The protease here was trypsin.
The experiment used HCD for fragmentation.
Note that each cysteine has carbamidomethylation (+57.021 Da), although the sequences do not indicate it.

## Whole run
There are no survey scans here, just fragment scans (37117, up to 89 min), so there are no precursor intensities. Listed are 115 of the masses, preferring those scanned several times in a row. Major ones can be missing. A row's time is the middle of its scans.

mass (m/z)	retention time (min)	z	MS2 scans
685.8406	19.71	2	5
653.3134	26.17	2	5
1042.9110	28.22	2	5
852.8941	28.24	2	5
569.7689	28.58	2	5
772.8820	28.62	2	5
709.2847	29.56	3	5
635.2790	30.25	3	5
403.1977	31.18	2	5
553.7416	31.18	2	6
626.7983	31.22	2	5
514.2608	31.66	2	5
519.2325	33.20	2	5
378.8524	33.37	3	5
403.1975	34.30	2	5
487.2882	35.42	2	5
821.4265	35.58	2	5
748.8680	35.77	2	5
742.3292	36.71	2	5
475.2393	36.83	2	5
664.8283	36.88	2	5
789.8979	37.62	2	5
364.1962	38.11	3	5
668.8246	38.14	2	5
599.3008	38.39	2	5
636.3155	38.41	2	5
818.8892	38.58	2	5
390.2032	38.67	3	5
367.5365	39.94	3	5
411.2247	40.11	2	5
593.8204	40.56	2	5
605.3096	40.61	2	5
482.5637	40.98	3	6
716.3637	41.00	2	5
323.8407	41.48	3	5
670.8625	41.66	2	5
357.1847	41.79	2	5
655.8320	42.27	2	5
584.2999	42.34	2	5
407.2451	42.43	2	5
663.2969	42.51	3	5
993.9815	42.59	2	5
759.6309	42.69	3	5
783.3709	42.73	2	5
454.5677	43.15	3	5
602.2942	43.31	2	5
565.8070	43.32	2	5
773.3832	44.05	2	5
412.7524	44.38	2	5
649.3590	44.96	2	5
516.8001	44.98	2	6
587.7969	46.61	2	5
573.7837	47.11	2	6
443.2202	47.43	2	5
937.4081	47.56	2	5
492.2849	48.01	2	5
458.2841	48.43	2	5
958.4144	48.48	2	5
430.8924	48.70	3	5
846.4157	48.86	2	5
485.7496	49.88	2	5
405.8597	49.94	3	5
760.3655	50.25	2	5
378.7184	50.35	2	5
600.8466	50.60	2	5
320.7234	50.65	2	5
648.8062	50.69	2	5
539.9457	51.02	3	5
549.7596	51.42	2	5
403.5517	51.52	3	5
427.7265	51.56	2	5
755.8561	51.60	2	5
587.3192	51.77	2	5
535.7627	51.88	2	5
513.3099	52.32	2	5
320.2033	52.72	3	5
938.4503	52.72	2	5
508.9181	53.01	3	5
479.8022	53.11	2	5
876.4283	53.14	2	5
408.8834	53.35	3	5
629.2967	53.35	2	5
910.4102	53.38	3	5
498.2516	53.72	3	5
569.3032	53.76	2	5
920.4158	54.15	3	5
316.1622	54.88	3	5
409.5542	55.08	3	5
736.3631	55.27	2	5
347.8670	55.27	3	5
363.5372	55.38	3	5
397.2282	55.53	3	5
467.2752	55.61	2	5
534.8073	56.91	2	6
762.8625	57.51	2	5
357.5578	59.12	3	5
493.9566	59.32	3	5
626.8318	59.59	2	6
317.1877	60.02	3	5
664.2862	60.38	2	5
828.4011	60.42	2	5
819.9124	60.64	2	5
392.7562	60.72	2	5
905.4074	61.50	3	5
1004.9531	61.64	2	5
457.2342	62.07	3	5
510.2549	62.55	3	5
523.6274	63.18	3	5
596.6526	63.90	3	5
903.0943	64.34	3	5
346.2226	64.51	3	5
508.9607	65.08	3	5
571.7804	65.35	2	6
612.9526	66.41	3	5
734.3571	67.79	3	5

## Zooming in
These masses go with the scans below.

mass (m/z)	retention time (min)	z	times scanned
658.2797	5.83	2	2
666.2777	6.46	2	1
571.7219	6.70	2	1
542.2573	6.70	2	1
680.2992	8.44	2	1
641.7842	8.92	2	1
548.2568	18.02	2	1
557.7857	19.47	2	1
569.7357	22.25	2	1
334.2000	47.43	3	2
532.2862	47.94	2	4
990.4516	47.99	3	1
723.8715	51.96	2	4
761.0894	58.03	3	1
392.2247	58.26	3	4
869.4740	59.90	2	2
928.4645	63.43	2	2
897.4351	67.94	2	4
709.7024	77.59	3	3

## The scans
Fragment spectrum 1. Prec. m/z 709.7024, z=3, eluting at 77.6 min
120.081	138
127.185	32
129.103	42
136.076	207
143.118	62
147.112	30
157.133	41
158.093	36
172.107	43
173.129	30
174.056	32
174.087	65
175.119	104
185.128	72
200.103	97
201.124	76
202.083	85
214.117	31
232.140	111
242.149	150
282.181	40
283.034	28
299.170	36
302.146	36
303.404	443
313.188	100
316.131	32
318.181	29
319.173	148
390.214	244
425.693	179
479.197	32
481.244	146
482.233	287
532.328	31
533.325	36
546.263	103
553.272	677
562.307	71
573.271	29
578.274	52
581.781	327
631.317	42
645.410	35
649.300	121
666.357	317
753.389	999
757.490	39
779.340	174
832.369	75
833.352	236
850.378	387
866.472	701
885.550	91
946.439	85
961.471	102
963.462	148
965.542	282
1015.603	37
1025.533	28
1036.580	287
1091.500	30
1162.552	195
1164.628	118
Interpretation: NSPAM[Oxidation]YVAIQAVLSLYASGR
Match confidence: 95%
Marked peaks: {"175.119": "y1", "232.140": "y2", "319.173": "y3", "390.214": "y4", "553.272": "y5", "666.357": "y6", "753.389": "y7", "866.472": "y8", "965.542": "y9", "1036.580": "y10", "1164.628": "y11", "202.083": "b2", "779.340": "b7", "850.378": "b8", "963.462": "b9", "1162.552": "b11", "158.093": "y1-NH3", "302.146": "y3-NH3", "832.369": "b8-H2O", "833.352": "b8-NH3", "946.439": "b9-NH3", "174.087": "a2", "157.133": "int. AI-CO", "172.107": "int. QA-CO", "173.129": "int. LS-CO", "185.128": "int. AI", "200.103": "int. QA", "201.124": "int. LS", "242.149": "int. IQ", "299.170": "int. QAV", "313.188": "int. AIQ", "316.131": "int. PAM[Oxidation]", "479.197": "int. PAM[Oxidation]Y", "649.300": "int. PAM[Oxidation]YVA", "136.076": "Y immonium"}

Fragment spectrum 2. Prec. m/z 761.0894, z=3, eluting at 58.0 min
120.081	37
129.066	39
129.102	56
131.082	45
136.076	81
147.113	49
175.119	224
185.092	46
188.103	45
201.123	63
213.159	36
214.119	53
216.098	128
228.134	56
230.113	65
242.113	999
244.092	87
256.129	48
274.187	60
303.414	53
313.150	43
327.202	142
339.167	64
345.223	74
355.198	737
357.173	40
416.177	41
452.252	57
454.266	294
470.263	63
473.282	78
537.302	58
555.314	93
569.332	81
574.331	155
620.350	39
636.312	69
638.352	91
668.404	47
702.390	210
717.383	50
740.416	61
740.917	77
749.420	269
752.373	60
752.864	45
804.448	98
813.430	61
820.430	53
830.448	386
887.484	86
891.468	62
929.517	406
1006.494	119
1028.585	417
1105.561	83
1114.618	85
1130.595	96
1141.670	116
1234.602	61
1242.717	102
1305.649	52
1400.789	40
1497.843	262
Interpretation: [Acetyl]-AQIVTTQPGTTIVVQQTQAVR
Match confidence: 99%
Marked peaks: {"175.119": "y1", "274.187": "y2", "345.223": "y3", "473.282": "y4", "574.331": "y5", "702.390": "y6", "830.448": "y7", "929.517": "y8", "1028.585": "y9", "1141.670": "y10", "1242.717": "y11", "1400.789": "y13", "1497.843": "y14", "749.420": "y14++", "242.113": "b2", "355.198": "b3", "454.266": "b4", "555.314": "b5", "813.430": "y7-NH3", "740.416": "y14-H2O++", "740.917": "y14-NH3++", "804.448": "y15-H2O++", "537.302": "b5-H2O", "638.352": "b6-H2O", "214.119": "a2", "327.202": "a3", "201.123": "int. VT", "213.159": "int. IV", "228.134": "int. VQ", "230.113": "int. TQ", "256.129": "int. PGT", "470.263": "int. PGTTI", "569.332": "int. PGTTIV"}

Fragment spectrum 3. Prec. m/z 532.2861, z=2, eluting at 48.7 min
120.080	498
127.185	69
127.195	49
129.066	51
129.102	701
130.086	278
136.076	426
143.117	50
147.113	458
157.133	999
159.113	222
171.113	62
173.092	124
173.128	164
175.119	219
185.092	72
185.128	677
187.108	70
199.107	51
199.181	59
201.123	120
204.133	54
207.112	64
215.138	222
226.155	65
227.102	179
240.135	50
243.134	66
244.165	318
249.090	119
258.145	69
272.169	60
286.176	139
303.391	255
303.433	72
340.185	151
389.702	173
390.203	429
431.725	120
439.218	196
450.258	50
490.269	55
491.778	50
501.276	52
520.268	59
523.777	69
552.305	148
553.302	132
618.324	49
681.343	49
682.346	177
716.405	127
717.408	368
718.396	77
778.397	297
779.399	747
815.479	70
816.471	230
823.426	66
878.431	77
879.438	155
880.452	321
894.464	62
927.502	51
Interpretation: ALTPEIYEK
Match confidence: 99%
Marked peaks: {"147.113": "y1", "439.218": "y3", "552.305": "y4", "681.343": "y5", "778.397": "y6", "389.702": "y6++", "879.438": "y7", "185.128": "b2", "286.176": "b3", "129.102": "y1-H2O", "130.086": "y1-NH3", "258.145": "y2-H2O", "157.133": "a2", "523.777": "precursor-NH3++", "340.185": "int. PEI", "136.076": "Y immonium"}

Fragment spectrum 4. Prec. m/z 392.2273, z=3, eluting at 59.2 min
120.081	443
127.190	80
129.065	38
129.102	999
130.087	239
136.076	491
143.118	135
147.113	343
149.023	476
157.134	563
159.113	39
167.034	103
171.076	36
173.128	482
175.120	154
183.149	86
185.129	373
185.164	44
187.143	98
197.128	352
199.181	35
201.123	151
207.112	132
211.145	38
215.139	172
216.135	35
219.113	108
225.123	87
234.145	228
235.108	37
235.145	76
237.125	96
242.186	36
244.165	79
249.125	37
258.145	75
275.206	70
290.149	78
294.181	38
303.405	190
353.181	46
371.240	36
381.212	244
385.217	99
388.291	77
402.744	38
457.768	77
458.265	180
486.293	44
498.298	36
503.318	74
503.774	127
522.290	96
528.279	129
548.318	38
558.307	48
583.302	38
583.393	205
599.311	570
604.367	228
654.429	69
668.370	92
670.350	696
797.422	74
Interpretation: not identified

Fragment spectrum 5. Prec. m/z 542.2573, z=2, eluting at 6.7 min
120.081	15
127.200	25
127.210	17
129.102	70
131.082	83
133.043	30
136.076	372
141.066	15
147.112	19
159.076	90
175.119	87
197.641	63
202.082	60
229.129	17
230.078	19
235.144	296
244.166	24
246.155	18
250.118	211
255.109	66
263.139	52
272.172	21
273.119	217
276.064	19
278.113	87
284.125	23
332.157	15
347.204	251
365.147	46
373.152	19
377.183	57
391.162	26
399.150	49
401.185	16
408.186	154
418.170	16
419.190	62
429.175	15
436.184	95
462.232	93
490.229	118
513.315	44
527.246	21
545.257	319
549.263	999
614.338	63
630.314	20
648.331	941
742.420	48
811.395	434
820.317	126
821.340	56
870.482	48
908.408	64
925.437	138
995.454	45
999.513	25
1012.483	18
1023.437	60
Interpretation: ASNYVSDTAR
Match confidence: 99%
Marked peaks: {"175.119": "y1", "246.155": "y2", "347.204": "y3", "462.232": "y4", "549.263": "y5", "648.331": "y6", "811.395": "y7", "925.437": "y8", "159.076": "b2", "273.119": "b3", "436.184": "b4", "229.129": "y2-NH3", "908.408": "y8-NH3", "141.066": "b2-H2O", "255.109": "b3-H2O", "418.170": "b4-H2O", "131.082": "a2", "408.186": "a4", "202.082": "int. SN", "235.144": "int. YV-CO", "250.118": "int. NY-CO", "263.139": "int. YV", "278.113": "int. NY", "365.147": "int. SNY", "377.183": "int. NYV", "136.076": "Y immonium"}

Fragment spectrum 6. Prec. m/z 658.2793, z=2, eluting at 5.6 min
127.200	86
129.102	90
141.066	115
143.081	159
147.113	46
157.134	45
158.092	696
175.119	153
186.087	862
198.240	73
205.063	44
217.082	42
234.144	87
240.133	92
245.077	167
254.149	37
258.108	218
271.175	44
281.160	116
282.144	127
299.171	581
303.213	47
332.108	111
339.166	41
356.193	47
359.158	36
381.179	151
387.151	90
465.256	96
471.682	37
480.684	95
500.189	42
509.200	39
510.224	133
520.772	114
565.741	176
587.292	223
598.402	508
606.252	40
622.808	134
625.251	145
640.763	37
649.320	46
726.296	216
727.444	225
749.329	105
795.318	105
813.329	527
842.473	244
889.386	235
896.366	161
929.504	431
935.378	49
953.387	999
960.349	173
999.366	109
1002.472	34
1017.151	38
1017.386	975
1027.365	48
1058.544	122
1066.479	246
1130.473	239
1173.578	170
Interpretation: NALGM[Oxidation]STDEM[Oxidation]SK
Match confidence: 99%
Marked peaks: {"147.113": "y1", "234.144": "y2", "381.179": "y3", "510.224": "y4", "625.251": "y5", "726.296": "y6", "813.329": "y7", "480.684": "y8++", "1017.386": "y9", "509.200": "y9++", "1130.473": "y10", "565.741": "y10++", "186.087": "b2", "299.171": "b3", "356.193": "b4", "935.378": "b9", "129.102": "y1-H2O", "749.329": "y7-CH4SO", "795.318": "y7-H2O", "896.366": "y8-CH4SO", "471.682": "y8-H2O++", "953.387": "y9-CH4SO", "999.366": "y9-H2O", "500.189": "y9-H2O++", "1066.479": "y10-CH4SO", "281.160": "b3-H2O", "282.144": "b3-NH3", "339.166": "b4-NH3", "158.092": "a2", "271.175": "a3", "205.063": "int. GM[Oxidation]", "217.082": "int. TD", "245.077": "int. DE"}

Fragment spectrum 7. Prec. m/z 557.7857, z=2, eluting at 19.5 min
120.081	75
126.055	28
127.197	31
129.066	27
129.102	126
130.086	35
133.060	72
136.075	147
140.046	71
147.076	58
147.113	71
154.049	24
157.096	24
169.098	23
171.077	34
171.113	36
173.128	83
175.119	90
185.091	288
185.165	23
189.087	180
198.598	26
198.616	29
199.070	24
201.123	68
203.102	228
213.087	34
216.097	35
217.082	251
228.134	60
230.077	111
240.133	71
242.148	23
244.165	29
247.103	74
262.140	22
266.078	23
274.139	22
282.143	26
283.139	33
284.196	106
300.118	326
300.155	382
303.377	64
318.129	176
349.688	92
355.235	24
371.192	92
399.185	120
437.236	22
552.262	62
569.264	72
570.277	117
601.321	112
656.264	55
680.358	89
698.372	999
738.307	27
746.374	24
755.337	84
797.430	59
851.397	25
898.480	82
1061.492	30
Interpretation: SETVPPLEDK
Match confidence: 99%
Marked peaks: {"147.113": "y1", "262.140": "y2", "601.321": "y5", "698.372": "y6", "349.688": "y6++", "797.430": "y7", "898.480": "y8", "217.082": "b2", "318.129": "b3", "129.102": "y1-H2O", "130.086": "y1-NH3", "680.358": "y6-H2O", "199.070": "b2-H2O", "300.118": "b3-H2O", "399.185": "b4-H2O", "189.087": "a2", "173.128": "int. TV-CO", "201.123": "int. TV", "437.236": "int. PPLE", "552.262": "int. PPLED"}

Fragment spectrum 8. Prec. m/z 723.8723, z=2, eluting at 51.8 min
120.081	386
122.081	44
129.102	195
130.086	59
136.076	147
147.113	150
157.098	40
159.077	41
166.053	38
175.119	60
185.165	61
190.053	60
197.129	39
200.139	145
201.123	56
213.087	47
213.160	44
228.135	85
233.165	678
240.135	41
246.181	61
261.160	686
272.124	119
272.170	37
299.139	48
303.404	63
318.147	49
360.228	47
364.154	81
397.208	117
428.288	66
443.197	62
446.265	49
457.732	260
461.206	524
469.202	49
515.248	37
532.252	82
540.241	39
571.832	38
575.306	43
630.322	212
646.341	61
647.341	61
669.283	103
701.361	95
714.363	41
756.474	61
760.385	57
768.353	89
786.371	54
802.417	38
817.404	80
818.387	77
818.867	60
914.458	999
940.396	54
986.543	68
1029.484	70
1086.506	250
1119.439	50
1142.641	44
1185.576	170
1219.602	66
Interpretation: FLVGDPGGQEAEVK isolated at M+1
Match confidence: 90%
Marked peaks: {"147.113": "y1", "246.181": "y2", "446.265": "y4", "575.306": "y5", "760.385": "y7", "817.404": "y8", "914.458": "y9", "457.732": "y9++", "1029.484": "y10", "515.248": "y10++", "1086.506": "y11", "1185.576": "y12", "261.160": "b2", "360.228": "b3", "129.102": "y1-H2O", "130.086": "y1-NH3", "233.165": "a2", "714.363": "precursor-H2O++", "157.098": "int. VG", "185.165": "int. LV-CO", "213.087": "int. DP", "213.160": "int. LV", "272.124": "int. VGD", "469.202": "int. PGGQE", "540.241": "int. PGGQEA", "120.081": "F immonium"}

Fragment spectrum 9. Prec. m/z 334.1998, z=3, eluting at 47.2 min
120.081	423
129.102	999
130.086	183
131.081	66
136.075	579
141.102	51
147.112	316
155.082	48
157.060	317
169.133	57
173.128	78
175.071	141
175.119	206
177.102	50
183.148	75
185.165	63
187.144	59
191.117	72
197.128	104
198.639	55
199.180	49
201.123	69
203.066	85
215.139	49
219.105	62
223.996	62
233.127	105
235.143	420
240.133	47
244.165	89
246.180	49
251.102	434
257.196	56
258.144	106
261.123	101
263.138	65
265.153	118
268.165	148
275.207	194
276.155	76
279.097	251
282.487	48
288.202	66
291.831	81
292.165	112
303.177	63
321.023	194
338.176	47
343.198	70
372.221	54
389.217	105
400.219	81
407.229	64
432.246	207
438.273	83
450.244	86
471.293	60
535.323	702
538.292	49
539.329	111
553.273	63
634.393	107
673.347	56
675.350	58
Interpretation: VKVSGPGVEK isolated at M+1
Match confidence: 80%
Competing matches: something unlisted - 20%
Marked peaks: {"147.112": "y1", "276.155": "y2", "432.246": "y4", "265.153": "y5++", "673.347": "y7", "471.293": "b5", "129.102": "y1-H2O", "130.086": "y1-NH3", "258.144": "y2-H2O"}

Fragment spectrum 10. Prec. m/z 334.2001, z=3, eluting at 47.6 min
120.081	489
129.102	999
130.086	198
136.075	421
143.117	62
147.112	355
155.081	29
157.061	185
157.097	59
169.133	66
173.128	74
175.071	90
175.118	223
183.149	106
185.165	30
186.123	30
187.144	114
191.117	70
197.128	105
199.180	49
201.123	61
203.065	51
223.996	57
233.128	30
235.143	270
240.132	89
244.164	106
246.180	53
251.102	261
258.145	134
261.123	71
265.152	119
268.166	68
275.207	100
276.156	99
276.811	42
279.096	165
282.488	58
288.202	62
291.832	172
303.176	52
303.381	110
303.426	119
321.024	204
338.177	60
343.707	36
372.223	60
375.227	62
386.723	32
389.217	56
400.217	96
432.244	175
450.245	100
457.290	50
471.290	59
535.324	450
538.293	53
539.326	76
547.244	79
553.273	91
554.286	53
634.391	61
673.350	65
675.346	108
Interpretation: VKVSGPGVEK isolated at M+1
Match confidence: 99%
Marked peaks: {"147.112": "y1", "276.156": "y2", "375.227": "y3", "432.244": "y4", "265.152": "y5++", "673.350": "y7", "471.290": "b5", "129.102": "y1-H2O", "130.086": "y1-NH3", "258.145": "y2-H2O"}

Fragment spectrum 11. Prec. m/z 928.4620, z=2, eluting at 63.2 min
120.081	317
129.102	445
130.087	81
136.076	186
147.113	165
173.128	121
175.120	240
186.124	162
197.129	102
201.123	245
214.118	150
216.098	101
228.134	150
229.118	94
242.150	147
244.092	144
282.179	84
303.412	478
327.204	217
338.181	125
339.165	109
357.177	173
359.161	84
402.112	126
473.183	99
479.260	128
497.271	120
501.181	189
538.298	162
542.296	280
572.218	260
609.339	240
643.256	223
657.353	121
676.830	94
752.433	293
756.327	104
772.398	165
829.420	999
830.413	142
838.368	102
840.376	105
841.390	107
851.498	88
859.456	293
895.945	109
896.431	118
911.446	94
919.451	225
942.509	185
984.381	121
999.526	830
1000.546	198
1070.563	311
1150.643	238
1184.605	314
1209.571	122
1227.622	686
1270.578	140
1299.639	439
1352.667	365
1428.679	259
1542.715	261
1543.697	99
Interpretation: LSINEDNAGIGYASLYR
Match confidence: 99%
Marked peaks: {"175.120": "y1", "338.181": "y2", "538.298": "y4", "609.339": "y5", "772.398": "y6", "829.420": "y7", "942.509": "y8", "999.526": "y9", "1070.563": "y10", "1184.605": "y11", "1299.639": "y12", "1428.679": "y13", "1542.715": "y14", "201.123": "b2", "840.376": "b8-NH3", "173.128": "a2", "919.451": "precursor-H2O++", "228.134": "int. GIG", "242.150": "int. AGI", "339.165": "int. INE-H2O", "357.177": "int. INE", "136.076": "Y immonium"}

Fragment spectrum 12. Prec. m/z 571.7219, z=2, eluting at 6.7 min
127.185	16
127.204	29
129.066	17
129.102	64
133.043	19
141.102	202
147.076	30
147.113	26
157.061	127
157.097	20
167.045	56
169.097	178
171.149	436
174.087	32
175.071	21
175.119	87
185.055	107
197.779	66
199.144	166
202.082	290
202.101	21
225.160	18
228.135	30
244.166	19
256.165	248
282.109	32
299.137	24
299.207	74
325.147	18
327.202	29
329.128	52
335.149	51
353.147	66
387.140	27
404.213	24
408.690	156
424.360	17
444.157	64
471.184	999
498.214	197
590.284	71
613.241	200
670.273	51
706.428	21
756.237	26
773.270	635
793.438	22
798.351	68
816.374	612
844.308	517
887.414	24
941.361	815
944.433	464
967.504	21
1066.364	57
Interpretation: SNPACDYCR
Match confidence: 99%
Marked peaks: {"175.119": "y1", "335.149": "y2", "498.214": "y3", "613.241": "y4", "773.270": "y5", "387.140": "y5++", "844.308": "y6", "941.361": "y7", "471.184": "y7++", "202.082": "b2", "299.137": "b3", "756.237": "y5-NH3", "185.055": "b2-NH3", "282.109": "b3-NH3", "353.147": "b4-NH3", "174.087": "a2", "141.102": "int. PA-CO", "169.097": "int. PA", "329.128": "int. PAC", "444.157": "int. PACD", "133.043": "C(cam) immonium"}

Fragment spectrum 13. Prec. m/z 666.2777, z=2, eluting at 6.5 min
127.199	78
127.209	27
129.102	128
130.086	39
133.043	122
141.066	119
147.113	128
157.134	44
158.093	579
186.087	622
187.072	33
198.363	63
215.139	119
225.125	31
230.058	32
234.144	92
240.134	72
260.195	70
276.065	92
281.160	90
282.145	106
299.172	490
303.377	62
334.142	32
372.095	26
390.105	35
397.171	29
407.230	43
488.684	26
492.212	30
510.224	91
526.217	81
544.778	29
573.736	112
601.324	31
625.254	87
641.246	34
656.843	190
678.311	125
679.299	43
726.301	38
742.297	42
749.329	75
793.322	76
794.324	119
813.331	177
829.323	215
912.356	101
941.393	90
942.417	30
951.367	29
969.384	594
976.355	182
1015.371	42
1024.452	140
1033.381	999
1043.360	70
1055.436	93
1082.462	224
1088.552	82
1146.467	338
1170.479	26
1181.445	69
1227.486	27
Compared with scan 6, this peptide measures about 16.00 Da heavier. Recurring here: that scan's b2, b3, y1, y2, y4, y5, y6 and y7. Shifted by that mass, divided by the ion's charge: that scan's b9 to 951.367, y8++ to 488.684, y9 to 1033.381, y10 to 1146.467, y10++ to 573.736.
Interpretation: NALGM[Dioxidation]STDEM[Oxidation]SK
Match confidence: 90%
Marked peaks: {"147.113": "y1", "234.144": "y2", "510.224": "y4", "625.254": "y5", "726.301": "y6", "813.331": "y7", "976.355": "y8", "488.684": "y8++", "1033.381": "y9", "1146.467": "y10", "573.736": "y10++", "186.087": "b2", "299.172": "b3", "951.367": "b9", "129.102": "y1-H2O", "130.086": "y1-NH3", "492.212": "y4-H2O", "749.329": "y7-CH4SO", "912.356": "y8-CH4SO", "969.384": "y9-CH4SO", "1015.371": "y9-H2O", "1082.462": "y10-CH4SO", "281.160": "b3-H2O", "282.145": "b3-NH3", "158.093": "a2", "334.142": "int. LGM[Dioxidation]"}

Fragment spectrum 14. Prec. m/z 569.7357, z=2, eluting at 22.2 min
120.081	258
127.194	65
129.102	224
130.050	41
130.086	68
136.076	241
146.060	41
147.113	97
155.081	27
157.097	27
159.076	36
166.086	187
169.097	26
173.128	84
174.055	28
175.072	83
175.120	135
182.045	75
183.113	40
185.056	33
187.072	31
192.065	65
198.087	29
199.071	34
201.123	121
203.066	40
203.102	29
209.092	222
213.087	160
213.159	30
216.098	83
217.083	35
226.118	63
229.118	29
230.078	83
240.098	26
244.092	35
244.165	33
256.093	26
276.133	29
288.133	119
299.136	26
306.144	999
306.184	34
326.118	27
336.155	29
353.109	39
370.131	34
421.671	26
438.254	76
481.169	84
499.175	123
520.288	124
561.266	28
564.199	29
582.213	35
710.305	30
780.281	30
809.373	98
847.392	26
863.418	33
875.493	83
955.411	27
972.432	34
Interpretation: unknown

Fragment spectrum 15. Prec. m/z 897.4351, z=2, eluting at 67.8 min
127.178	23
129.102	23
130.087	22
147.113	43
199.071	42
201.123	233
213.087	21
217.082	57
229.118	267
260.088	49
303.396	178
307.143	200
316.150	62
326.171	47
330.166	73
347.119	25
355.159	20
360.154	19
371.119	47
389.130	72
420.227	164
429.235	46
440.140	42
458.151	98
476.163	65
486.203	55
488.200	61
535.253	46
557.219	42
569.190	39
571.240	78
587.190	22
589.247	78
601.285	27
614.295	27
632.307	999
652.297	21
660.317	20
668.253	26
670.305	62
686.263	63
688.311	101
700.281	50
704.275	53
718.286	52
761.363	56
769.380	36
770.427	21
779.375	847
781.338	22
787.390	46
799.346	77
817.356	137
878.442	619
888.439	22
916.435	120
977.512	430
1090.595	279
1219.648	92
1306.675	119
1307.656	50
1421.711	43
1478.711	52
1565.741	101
Interpretation: VESGDSELVVFPDLCK
Match confidence: 99%
Marked peaks: {"147.113": "y1", "307.143": "y2", "420.227": "y3", "535.253": "y4", "632.307": "y5", "779.375": "y6", "878.442": "y7", "977.512": "y8", "1090.595": "y9", "1219.648": "y10", "1306.675": "y11", "1478.711": "y13", "1565.741": "y14", "229.118": "b2", "316.150": "b3", "488.200": "b5", "704.275": "b7", "817.356": "b8", "129.102": "y1-H2O", "130.087": "y1-NH3", "614.295": "y5-H2O", "761.363": "y6-H2O", "355.159": "b4-H2O", "557.219": "b6-H2O", "686.263": "b7-H2O", "799.346": "b8-H2O", "201.123": "a2", "199.071": "int. ES-H2O", "213.087": "int. PD", "217.082": "int. ES", "260.088": "int. SGD", "326.171": "int. PDL", "330.166": "int. SEL", "347.119": "int. SGDS", "360.154": "int. FPD", "389.130": "int. ESGD", "429.235": "int. SELV", "486.203": "int. PDLC"}

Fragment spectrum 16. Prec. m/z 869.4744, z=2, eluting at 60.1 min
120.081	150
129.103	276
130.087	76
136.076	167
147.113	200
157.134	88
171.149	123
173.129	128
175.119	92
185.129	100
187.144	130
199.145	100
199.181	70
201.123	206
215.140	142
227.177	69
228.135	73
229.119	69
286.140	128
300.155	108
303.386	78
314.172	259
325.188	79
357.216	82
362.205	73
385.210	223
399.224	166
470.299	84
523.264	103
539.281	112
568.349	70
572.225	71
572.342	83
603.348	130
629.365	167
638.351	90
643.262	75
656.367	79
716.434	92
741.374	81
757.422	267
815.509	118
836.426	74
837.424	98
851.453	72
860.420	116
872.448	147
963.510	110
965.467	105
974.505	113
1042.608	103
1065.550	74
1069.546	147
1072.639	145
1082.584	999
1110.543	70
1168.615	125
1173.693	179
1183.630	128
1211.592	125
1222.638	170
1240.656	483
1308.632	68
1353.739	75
Interpretation: VVDALGTPIDGAGPINTK
Match confidence: 99%
Marked peaks: {"147.113": "y1", "362.205": "y3", "572.342": "y5", "629.365": "y6", "757.422": "y8", "872.448": "y9", "1082.584": "y11", "1183.630": "y12", "1240.656": "y13", "1353.739": "y14", "199.145": "b2", "314.172": "b3", "385.210": "b4", "656.367": "b7", "129.103": "y1-H2O", "130.087": "y1-NH3", "1065.550": "y11-NH3", "1222.638": "y13-H2O", "638.351": "b7-H2O", "963.510": "b10-H2O", "171.149": "a2", "357.216": "a4", "157.134": "int. AL-CO", "185.129": "int. AL", "201.123": "int. ID-CO", "228.135": "int. IN", "229.119": "int. ID", "286.140": "int. VDA", "300.155": "int. DAL", "325.188": "int. PIN", "399.224": "int. VDAL"}

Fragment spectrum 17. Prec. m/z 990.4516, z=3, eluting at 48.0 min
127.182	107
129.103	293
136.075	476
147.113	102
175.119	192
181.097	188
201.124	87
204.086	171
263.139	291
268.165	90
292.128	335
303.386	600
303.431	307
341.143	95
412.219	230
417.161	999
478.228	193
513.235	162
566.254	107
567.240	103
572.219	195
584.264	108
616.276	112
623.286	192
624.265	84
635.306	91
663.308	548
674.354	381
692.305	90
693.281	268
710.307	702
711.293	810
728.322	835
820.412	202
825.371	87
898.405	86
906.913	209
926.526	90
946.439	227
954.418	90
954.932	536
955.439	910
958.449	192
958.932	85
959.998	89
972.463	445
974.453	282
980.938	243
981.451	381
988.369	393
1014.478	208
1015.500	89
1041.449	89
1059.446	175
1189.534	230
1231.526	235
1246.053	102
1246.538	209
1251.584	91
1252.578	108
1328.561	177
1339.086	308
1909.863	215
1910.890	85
Interpretation: no reliable match

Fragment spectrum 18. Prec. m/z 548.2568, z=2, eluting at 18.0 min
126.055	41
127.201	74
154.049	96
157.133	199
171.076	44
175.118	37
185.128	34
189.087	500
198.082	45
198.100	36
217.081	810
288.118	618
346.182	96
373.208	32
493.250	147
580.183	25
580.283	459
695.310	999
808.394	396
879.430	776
Interpretation: SEAIDSFGNR
Match confidence: 99%
Marked peaks: {"175.118": "y1", "346.182": "y3", "493.250": "y4", "580.283": "y5", "695.310": "y6", "808.394": "y7", "879.430": "y8", "217.081": "b2", "288.118": "b3", "189.087": "a2", "157.133": "int. AI-CO", "185.128": "int. AI"}

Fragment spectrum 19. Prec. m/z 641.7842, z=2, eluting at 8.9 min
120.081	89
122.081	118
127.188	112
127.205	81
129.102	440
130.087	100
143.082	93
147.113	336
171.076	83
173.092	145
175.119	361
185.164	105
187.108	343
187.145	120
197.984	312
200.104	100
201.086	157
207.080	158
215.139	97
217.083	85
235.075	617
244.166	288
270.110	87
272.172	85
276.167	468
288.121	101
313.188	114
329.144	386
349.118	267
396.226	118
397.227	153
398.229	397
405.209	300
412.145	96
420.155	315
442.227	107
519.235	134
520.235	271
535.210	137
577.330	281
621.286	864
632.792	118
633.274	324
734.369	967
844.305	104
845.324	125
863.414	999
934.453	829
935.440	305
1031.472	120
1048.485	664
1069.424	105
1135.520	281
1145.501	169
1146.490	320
Interpretation: M[Oxidation]SNAELTDETR
Match confidence: 99%
Marked peaks: {"175.119": "y1", "276.167": "y2", "405.209": "y3", "520.235": "y4", "621.286": "y5", "734.369": "y6", "863.414": "y7", "934.453": "y8", "1048.485": "y9", "1135.520": "y10", "235.075": "b2", "349.118": "b3", "420.155": "b4", "1031.472": "y9-NH3", "171.076": "b2-CH4SO", "207.080": "a2", "633.274": "precursor-NH3++", "173.092": "int. AE-CO", "187.145": "int. LT-CO", "201.086": "int. AE", "215.139": "int. LT", "217.083": "int. TD"}

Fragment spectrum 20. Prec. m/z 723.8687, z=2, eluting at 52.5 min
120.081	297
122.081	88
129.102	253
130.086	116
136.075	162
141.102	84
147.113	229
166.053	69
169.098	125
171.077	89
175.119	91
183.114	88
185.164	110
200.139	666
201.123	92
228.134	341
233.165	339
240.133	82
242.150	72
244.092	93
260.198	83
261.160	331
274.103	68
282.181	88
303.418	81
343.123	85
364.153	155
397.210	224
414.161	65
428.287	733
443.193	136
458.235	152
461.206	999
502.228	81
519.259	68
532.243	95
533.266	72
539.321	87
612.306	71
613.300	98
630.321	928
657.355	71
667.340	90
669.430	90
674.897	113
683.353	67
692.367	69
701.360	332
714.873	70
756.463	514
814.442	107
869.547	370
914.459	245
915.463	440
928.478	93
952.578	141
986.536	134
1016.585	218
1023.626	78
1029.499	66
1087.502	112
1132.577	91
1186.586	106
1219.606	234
Interpretation: NISGFNLAPGQNSK
Match confidence: 99%
Marked peaks: {"147.113": "y1", "533.266": "y5", "630.321": "y6", "701.360": "y7", "814.442": "y8", "928.478": "y9", "1132.577": "y11", "1219.606": "y12", "228.134": "b2", "519.259": "b5", "129.102": "y1-H2O", "130.086": "y1-NH3", "458.235": "y4-H2O", "612.306": "y6-H2O", "613.300": "y6-NH3", "683.353": "y7-H2O", "502.228": "b5-NH3", "200.139": "a2", "714.873": "precursor-H2O++", "282.181": "int. LAP", "120.081": "F immonium"}
Looks chimeric with: GDTSAM[Oxidation]ISLQPALK (2+), giving y2 260.198, b3 274.103, y4 428.287, y6 669.430, y7 756.463, y8 869.547, y9 1016.585

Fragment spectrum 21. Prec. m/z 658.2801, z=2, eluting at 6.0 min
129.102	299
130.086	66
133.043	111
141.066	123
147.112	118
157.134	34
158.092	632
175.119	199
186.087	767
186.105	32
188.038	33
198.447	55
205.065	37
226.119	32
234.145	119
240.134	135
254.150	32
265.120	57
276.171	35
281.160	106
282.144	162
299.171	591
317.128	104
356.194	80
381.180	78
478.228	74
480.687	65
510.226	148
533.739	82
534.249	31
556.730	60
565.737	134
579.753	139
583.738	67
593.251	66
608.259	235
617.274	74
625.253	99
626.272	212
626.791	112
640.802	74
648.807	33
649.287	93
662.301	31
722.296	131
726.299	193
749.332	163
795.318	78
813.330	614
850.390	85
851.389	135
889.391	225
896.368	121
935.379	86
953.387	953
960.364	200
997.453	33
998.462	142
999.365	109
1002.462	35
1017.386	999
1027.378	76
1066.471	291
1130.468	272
Same precursor as scan 6 and at about the same time. Recurring here: scan 6's y4, y5, y6, y7, y8++, y9, y10 and y10++.
Interpretation: NALGM[Oxidation]STDEM[Oxidation]SK
Match confidence: 99%
Marked peaks: {"147.112": "y1", "234.145": "y2", "381.180": "y3", "510.226": "y4", "625.253": "y5", "726.299": "y6", "813.330": "y7", "960.364": "y8", "480.687": "y8++", "1017.386": "y9", "1130.468": "y10", "565.737": "y10++", "186.087": "b2", "299.171": "b3", "356.194": "b4", "935.379": "b9", "129.102": "y1-H2O", "130.086": "y1-NH3", "662.301": "y6-CH4SO", "749.332": "y7-CH4SO", "795.318": "y7-H2O", "896.368": "y8-CH4SO", "953.387": "y9-CH4SO", "999.365": "y9-H2O", "1066.471": "y10-CH4SO", "533.739": "y10-CH4SO++", "556.730": "y10-H2O++", "281.160": "b3-H2O", "282.144": "b3-NH3", "158.092": "a2", "205.065": "int. GM[Oxidation]"}

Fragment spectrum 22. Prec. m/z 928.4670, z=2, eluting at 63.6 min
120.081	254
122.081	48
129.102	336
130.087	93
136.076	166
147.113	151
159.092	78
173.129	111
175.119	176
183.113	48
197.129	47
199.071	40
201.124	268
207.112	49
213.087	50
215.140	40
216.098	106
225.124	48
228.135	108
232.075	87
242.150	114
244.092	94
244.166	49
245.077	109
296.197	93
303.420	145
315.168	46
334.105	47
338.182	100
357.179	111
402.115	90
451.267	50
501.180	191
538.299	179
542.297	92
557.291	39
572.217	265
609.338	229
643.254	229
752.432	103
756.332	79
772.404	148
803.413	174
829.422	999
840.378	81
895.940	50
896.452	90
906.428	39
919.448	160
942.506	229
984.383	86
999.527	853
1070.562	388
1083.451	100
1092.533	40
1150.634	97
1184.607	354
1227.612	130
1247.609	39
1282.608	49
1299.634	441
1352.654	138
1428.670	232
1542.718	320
Same precursor as scan 11 and at about the same time. The peaks in common include scan 11's y7, y8, y9, y10, y11, y12, y13 and y14.
Interpretation: LSINEDNAGIGYASLYR
Match confidence: 99%
Marked peaks: {"175.119": "y1", "338.182": "y2", "451.267": "y3", "538.299": "y4", "609.338": "y5", "772.404": "y6", "829.422": "y7", "942.506": "y8", "999.527": "y9", "1070.562": "y10", "1184.607": "y11", "1299.634": "y12", "1428.670": "y13", "1542.718": "y14", "201.124": "b2", "557.291": "b5", "1282.608": "y12-NH3", "183.113": "b2-H2O", "296.197": "b3-H2O", "840.378": "b8-NH3", "173.129": "a2", "216.098": "int. NE-CO", "228.135": "int. IN", "242.150": "int. AGI", "244.092": "int. NE", "245.077": "int. ED", "315.168": "int. SIN", "357.179": "int. INE", "136.076": "Y immonium"}

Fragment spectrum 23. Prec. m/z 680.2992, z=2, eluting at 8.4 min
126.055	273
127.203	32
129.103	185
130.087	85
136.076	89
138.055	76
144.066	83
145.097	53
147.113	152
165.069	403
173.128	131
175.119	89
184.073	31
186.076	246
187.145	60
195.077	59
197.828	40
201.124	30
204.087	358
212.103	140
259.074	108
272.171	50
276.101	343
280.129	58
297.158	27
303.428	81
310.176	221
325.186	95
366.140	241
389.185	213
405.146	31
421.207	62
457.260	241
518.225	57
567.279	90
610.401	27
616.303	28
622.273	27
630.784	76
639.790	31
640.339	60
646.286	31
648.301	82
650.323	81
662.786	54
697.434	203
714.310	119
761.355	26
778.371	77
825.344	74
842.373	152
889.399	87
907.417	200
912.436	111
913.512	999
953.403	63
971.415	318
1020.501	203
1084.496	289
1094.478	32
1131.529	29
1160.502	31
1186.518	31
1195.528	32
Interpretation: M[Oxidation]QLEQM[Oxidation]QEYK
Match confidence: 99%
Marked peaks: {"147.113": "y1", "310.176": "y2", "567.279": "y4", "714.310": "y5", "842.373": "y6", "971.415": "y7", "1084.496": "y8", "276.101": "b2", "389.185": "b3", "518.225": "b4", "646.286": "b5", "129.103": "y1-H2O", "130.087": "y1-NH3", "421.207": "y3-H2O", "778.371": "y6-CH4SO", "825.344": "y6-NH3", "907.417": "y7-CH4SO", "953.403": "y7-H2O", "1020.501": "y8-CH4SO", "1195.528": "y9-NH3", "212.103": "b2-CH4SO", "259.074": "b2-NH3", "325.186": "b3-CH4SO", "648.301": "precursor-CH4SO++", "405.146": "int. EQM[Oxidation]", "136.076": "Y immonium"}

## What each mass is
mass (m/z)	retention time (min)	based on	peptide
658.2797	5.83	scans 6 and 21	NALGM[Oxidation]STDEM[Oxidation]SK
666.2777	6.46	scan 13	NALGM[Dioxidation]STDEM[Oxidation]SK
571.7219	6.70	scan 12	SNPACDYCR
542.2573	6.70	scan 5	ASNYVSDTAR
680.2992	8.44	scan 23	M[Oxidation]QLEQM[Oxidation]QEYK
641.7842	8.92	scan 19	M[Oxidation]SNAELTDETR
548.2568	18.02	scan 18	SEAIDSFGNR
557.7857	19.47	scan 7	SETVPPLEDK
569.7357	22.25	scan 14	unknown
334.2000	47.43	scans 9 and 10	VKVSGPGVEK isolated at M+1
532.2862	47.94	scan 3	ALTPEIYEK
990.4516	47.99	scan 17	unknown
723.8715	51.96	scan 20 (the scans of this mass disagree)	NISGFNLAPGQNSK
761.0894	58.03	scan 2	[Acetyl]-AQIVTTQPGTTIVVQQTQAVR
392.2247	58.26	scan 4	unknown
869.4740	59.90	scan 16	VVDALGTPIDGAGPINTK
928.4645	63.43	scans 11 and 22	LSINEDNAGIGYASLYR
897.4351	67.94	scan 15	VESGDSELVVFPDLCK
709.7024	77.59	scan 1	NSPAM[Oxidation]YVAIQAVLSLYASGR